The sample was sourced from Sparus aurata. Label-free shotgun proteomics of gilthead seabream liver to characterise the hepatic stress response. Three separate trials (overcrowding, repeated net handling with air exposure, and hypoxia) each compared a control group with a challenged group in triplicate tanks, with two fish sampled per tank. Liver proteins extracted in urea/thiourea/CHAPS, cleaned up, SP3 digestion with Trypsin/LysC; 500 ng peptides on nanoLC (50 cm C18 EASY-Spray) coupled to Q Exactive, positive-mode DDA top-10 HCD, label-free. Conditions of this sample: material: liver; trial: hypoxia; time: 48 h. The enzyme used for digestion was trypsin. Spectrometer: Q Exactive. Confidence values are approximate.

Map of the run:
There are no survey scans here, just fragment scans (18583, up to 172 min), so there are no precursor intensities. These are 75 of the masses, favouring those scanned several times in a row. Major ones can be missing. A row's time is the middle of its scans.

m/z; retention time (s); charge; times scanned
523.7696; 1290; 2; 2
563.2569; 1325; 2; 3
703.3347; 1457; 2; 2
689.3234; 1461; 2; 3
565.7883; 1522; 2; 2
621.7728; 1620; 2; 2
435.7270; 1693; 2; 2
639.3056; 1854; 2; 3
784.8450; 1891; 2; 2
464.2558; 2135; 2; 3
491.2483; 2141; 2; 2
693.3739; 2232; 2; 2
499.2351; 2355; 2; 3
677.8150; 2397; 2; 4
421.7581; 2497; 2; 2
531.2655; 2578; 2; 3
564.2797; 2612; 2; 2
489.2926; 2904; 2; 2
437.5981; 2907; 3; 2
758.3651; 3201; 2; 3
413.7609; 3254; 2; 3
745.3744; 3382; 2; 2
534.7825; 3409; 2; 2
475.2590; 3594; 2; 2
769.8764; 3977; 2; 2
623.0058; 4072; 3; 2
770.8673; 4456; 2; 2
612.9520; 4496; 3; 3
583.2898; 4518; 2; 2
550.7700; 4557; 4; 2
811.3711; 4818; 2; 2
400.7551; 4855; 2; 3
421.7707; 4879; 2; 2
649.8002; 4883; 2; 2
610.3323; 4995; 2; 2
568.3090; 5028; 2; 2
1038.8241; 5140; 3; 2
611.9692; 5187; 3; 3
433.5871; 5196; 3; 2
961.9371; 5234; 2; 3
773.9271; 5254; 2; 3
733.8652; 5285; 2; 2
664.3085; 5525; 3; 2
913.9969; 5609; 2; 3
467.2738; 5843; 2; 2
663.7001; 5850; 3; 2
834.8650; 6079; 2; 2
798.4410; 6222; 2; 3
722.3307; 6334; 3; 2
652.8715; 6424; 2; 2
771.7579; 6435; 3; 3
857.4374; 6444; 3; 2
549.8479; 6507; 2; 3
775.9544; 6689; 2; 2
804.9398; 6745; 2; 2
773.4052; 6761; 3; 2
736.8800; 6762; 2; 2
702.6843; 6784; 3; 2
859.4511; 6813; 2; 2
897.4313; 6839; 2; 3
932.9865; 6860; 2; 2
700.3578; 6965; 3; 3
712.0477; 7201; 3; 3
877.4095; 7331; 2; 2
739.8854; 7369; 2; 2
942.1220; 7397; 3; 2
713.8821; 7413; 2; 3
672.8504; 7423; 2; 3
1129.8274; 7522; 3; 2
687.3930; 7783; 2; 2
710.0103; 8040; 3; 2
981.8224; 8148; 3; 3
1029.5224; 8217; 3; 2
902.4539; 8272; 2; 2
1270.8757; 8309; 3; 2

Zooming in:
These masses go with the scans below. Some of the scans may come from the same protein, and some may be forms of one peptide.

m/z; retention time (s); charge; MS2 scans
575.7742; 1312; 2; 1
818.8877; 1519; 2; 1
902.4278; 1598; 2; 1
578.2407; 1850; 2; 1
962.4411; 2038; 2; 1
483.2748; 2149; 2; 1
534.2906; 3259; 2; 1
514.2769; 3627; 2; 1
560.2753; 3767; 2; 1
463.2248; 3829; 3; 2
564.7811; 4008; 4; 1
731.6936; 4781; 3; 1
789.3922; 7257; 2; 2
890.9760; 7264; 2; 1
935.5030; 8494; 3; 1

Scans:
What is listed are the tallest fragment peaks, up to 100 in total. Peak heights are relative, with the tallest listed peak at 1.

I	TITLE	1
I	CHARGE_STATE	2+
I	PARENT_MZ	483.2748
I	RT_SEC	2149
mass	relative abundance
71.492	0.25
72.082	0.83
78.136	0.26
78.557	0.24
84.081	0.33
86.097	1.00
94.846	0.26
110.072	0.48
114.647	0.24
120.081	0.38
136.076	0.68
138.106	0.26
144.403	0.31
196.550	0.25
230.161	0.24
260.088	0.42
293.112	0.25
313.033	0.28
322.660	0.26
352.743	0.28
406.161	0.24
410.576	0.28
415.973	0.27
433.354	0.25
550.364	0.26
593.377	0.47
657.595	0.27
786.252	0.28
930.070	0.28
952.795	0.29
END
Peak annotations:
593.377 → y5
260.088 → b3 +SDG
72.082 → imm. V
84.081 → imm. K-17
86.097 → imm. L/I
110.072 → imm. H
Assignment: SDGIPVHLK (prob. 0.90)

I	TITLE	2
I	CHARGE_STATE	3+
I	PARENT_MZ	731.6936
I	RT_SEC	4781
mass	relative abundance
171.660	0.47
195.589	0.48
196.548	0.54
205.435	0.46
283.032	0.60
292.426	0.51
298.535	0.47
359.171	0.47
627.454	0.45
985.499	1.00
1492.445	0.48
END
Peak annotations:
985.499 → y10
Assignment: SPSSTSGLSSGFLPSPSPSQSAK (prob. 0.60)

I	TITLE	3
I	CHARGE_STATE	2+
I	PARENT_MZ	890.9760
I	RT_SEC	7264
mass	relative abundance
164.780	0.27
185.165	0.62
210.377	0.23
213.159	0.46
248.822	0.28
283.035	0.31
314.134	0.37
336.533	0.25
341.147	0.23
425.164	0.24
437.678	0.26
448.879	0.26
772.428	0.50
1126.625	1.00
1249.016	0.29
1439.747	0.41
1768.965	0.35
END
Peak annotations:
772.428 → y8
1126.625 → y12
1439.747 → y15 +PDT
213.159 → b2 +LV
185.165 → a2
314.134 → int(PDT)
Assignment: LVEPDTPASVAGLLAGDR (prob. 0.60)

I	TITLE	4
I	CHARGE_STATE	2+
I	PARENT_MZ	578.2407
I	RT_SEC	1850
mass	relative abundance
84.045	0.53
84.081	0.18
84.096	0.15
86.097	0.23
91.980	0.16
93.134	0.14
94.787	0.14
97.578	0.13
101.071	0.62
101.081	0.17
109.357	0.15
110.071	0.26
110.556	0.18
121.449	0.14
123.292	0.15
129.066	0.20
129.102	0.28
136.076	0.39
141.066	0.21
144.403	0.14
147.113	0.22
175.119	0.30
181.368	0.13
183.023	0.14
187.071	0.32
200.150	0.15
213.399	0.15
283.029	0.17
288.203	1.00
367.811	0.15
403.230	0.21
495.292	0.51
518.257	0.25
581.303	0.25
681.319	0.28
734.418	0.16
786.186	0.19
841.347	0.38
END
Peak annotations:
175.119 → y1 +R
288.203 → y2 +I
403.230 → y3 +D
518.257 → y4 +D
681.319 → y5 +Y
841.347 → y6 +C[+57.0215]
187.071 → b2 +AD
84.045 → imm. Q-17
86.097 → imm. L/I
101.071 → imm. Q
136.076 → imm. Y
Assignment: ADQC[+57.0215]YDDIR (prob. 0.99)

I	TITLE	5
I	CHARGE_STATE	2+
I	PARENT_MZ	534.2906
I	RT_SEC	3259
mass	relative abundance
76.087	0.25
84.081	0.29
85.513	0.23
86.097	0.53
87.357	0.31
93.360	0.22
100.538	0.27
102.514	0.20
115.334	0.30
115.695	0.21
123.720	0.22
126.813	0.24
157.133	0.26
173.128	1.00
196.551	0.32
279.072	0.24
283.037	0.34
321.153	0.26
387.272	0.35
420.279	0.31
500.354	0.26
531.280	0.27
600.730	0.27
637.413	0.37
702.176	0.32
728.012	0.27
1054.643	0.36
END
Peak annotations:
387.272 → y3 +LVR
500.354 → y4 +L
86.097 → imm. L/I
Assignment: DPEPELLVR (prob. 0.90)

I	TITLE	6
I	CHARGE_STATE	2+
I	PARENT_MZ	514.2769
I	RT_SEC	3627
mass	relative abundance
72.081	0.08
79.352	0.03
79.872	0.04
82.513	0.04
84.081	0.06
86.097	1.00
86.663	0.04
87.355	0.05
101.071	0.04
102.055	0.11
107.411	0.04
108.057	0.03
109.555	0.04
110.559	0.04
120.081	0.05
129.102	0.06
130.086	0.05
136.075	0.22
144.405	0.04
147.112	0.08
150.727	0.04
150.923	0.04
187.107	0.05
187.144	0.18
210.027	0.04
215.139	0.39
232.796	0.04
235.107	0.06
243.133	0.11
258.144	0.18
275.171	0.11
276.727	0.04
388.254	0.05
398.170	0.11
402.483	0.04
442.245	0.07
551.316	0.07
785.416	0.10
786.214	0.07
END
Peak annotations:
147.112 → y1 +K
275.171 → y2 +Q
388.254 → y3 +I
551.316 → y4 +Y
785.416 → y6 +SF
243.133 → b2 +LE
129.102 → y1-18
130.086 → y1-17
258.144 → y2-17
215.139 → a2
235.107 → int(SF)
398.170 → int(SFY)
84.081 → imm. K-17
86.097 → imm. L/I
101.071 → imm. Q
102.055 → imm. E
120.081 → imm. F
136.075 → imm. Y
Assignment: LESFYIQK (prob. 0.99)

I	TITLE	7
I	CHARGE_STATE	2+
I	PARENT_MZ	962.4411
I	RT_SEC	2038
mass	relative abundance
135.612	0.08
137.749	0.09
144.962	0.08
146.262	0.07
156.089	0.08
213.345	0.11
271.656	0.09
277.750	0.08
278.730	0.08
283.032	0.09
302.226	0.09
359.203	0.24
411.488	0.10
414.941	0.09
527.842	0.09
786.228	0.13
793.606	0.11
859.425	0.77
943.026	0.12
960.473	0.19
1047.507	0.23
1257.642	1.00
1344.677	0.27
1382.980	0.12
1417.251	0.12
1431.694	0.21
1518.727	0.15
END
Peak annotations:
359.203 → y3 +PSR
859.425 → y9
960.473 → y10 +T
1047.507 → y11 +S
1257.642 → y13 +PL
1344.677 → y14 +S
1431.694 → y15 +S
1518.727 → y16 +S
Assignment: GC[+57.0215]STSSSPLSTPSSSAAPSR (prob. 0.90)

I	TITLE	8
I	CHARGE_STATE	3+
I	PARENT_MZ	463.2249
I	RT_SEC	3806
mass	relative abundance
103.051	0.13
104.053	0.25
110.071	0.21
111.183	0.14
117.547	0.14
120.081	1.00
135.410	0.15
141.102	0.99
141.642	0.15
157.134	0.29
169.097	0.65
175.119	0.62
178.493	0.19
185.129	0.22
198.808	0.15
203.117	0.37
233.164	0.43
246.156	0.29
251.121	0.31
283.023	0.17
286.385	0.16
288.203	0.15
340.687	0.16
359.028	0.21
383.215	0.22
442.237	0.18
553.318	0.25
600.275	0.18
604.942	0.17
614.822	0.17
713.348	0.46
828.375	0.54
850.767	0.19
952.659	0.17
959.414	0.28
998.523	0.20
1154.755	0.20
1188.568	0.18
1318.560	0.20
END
Peak annotations:
175.119 → y1 +R
246.156 → y2 +A
383.215 → y3 +H
553.318 → y5 +GI
713.348 → y6 +C[+57.0215]
828.375 → y7 +D
959.414 → y8 +M
169.097 → b2 +PA
141.102 → a2
157.134 → int(AI-28)
185.129 → int(AI)
104.053 → imm. M
110.071 → imm. H
120.081 → imm. F
Assignment: PAIFMDC[+57.0215]GIHAR (prob. 0.99)

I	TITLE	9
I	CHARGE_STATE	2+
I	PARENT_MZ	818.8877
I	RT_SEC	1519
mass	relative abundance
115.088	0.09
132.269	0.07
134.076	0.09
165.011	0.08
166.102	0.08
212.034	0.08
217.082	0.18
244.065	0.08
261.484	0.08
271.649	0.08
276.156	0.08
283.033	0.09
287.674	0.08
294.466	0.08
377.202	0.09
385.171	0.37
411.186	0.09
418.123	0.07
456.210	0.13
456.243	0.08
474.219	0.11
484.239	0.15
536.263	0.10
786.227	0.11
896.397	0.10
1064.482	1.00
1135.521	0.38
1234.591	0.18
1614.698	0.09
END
Peak annotations:
474.219 → y4
1064.482 → b10
456.210 → y4-18
Assignment: ILDGMFAVC[+57.0215]GVPDDK (prob. 0.60)

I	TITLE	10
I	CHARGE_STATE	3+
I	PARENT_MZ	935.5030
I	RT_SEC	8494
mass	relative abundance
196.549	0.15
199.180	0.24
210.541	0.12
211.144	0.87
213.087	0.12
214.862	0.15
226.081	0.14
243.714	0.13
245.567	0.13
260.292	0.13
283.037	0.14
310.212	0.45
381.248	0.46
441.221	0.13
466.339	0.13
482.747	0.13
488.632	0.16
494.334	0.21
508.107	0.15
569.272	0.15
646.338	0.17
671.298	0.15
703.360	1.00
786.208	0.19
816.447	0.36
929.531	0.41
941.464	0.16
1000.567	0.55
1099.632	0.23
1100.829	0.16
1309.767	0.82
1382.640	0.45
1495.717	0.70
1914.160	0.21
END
Peak annotations:
646.338 → y5
703.360 → y6 +G
816.447 → y7 +L
929.531 → y8 +I
1000.567 → y9 +A
1099.632 → y10 +V
1309.767 → y12 +PL
1382.640 → b12
1495.717 → b13 +I
199.180 → a2
211.144 → int(IP)
310.212 → int(PLV)
381.248 → int(GIPL)
494.334 → int(PLVAI)
Assignment: LLSQLQHC[+57.0215]EESGIPLVAILGEQELK (prob. 0.90)

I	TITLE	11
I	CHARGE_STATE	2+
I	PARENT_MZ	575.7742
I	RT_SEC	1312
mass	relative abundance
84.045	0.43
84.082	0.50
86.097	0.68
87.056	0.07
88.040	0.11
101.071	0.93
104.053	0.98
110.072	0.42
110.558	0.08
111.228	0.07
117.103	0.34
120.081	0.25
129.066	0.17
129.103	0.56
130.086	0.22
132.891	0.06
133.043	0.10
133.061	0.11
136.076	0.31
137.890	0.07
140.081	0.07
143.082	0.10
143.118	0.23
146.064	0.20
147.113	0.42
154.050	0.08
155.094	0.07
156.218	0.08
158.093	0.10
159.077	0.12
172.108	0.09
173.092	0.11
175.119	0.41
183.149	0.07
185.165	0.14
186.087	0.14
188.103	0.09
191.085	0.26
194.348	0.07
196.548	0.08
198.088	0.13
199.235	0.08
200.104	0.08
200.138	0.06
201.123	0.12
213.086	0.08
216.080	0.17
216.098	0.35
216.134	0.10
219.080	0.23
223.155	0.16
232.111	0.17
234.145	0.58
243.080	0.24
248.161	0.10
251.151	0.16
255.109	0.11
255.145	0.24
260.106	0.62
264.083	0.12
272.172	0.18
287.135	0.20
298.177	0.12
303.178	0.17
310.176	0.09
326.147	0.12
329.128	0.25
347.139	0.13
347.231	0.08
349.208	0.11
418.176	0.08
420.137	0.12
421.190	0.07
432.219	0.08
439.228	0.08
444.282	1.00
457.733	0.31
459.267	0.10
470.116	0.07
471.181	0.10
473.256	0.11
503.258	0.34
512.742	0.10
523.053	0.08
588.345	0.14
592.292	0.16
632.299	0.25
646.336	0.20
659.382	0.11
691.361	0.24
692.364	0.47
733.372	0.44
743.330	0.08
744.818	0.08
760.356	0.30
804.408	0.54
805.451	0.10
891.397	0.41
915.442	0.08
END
Peak annotations:
147.113 → y1 +K
234.145 → y2 +S
347.231 → y3 +I
444.282 → y4 +P
646.336 → y6 +SD
733.372 → y7 +S
804.408 → y8 +A
219.080 → b2 +MS
347.139 → b3 +Q
418.176 → b4 +A
129.103 → y1-18
130.086 → y1-17
216.134 → y2-18
915.442 → y9-17
457.733 → y9-18(2+)
329.128 → b3-18
191.085 → a2
287.135 → int(SQA)
298.177 → int(PIS)
84.045 → imm. Q-17
84.082 → imm. K-17
86.097 → imm. L/I
88.040 → imm. D
101.071 → imm. Q
104.053 → imm. M
Assignment: MSQASSDPISK (prob. 0.99)

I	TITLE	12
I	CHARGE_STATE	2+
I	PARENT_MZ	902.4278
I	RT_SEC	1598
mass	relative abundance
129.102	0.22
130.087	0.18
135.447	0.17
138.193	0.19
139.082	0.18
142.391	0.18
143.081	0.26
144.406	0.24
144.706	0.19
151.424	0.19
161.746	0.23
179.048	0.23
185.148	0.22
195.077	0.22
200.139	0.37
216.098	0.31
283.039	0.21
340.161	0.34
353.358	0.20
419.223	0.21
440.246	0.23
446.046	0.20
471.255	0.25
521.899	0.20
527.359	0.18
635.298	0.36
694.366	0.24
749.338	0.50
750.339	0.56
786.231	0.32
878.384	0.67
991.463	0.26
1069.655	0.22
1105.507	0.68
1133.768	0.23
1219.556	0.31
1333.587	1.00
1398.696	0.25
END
Peak annotations:
419.223 → y5
635.298 → y7 +SE
749.338 → y8 +N
878.384 → y9 +E
991.463 → y10 +L
1105.507 → y12 +GG
1219.556 → y13 +N
1333.587 → y14 +N
143.081 → b2 +AA
471.255 → b5 +TNI
129.102 → y1-18
130.087 → y1-17
200.139 → y2-18
340.161 → b4-18
216.098 → int(TN)
Assignment: AATNINNGGLENSESGGAK (prob. 0.99)

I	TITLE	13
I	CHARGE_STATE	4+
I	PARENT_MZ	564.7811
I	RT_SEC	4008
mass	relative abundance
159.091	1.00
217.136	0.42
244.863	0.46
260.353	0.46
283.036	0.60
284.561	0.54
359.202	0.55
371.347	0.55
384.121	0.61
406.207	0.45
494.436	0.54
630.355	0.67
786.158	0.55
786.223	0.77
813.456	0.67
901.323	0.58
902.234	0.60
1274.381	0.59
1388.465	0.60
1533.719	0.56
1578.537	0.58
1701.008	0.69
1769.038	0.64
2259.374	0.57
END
Peak annotations:
406.207 → y3 +VC[+57.0215]K
1533.719 → b12
Assignment: QFLEGQRFFNHEFGIVC[+57.0215]K (prob. 0.60)

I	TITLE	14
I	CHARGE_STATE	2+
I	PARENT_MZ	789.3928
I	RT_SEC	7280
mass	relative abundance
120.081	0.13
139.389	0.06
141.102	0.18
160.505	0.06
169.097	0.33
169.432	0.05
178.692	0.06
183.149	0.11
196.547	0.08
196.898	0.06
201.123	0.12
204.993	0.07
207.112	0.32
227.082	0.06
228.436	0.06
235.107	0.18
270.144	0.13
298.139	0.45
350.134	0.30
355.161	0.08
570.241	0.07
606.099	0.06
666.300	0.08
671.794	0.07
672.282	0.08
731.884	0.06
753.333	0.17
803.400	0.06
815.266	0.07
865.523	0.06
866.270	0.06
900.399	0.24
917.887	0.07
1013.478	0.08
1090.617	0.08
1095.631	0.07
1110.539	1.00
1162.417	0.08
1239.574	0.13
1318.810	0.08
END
Peak annotations:
666.300 → y5
753.333 → y6 +S
900.399 → y7 +F
1013.478 → y8 +L
1110.539 → y9 +P
1239.574 → y10 +E
298.139 → int(PAE)
120.081 → imm. F
Assignment: GIPAEPLFSSFC[+57.0215]PR (prob. 0.90)

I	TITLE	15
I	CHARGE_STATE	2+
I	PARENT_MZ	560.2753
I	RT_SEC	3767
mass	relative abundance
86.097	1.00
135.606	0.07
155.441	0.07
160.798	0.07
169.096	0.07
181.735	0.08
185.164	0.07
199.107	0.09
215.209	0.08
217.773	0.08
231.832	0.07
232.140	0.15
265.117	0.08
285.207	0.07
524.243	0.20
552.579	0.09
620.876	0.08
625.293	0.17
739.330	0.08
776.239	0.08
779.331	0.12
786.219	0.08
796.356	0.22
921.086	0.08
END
Peak annotations:
232.140 → y2 +GR
524.243 → y4 +YE
625.293 → y5 +T
739.330 → y6 +N
796.356 → y7 +G
779.331 → y7-17
265.117 → int(TY)
86.097 → imm. L/I
Assignment: [-17.0265]-QVIGNTYEGR (prob. 0.99)

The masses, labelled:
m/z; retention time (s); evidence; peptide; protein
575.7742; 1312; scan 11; MSQASSDPISK; long-chain-fatty-acid--CoA ligase (A0A671VXI1)
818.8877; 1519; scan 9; ILDGMFAVC[+57.0215]GVPDDK (uncertain); HARS1, if the peptide is right
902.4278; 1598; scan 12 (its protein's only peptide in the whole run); AATNINNGGLENSESGGAK; Amine oxidase (A0A671U7Z9) (rests on one peptide)
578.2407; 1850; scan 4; ADQC[+57.0215]YDDIR; coro1a
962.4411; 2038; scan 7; GC[+57.0215]STSSSPLSTPSSSAAPSR; CORO7
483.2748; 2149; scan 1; SDGIPVHLK; Cytochrome c oxidase subunit 7A2-like, mitochondrial (A0A671XYV0)
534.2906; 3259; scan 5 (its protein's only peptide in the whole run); DPEPELLVR; GANC (rests on one peptide)
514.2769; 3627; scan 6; LESFYIQK; HEXB
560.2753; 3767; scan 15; [-17.0265]-QVIGNTYEGR; CPB1
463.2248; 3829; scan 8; PAIFMDC[+57.0215]GIHAR; CPB1
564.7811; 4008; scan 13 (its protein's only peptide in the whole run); QFLEGQRFFNHEFGIVC[+57.0215]K (uncertain); man2c1, if the peptide is right (rests on one peptide)
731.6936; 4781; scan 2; SPSSTSGLSSGFLPSPSPSQSAK (uncertain); CORO7, if the peptide is right
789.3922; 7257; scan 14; GIPAEPLFSSFC[+57.0215]PR; HEXB
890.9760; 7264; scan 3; LVEPDTPASVAGLLAGDR (uncertain); NHERF1, if the peptide is right
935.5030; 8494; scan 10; LLSQLQHC[+57.0215]EESGIPLVAILGEQELK; HARS1

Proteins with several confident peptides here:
- Scans 6 and 14: 2 peptides of Beta-hexosaminidase (HEXB, A0A671W3X0). These scans cover residues 379-386 and 538-551 of its 556 residues.
- Scans 8 and 15: 2 peptides of Carboxypeptidase B (CPB1, A0A671XNG6). These scans cover residues 142-151 and 167-178 of its 417 residues.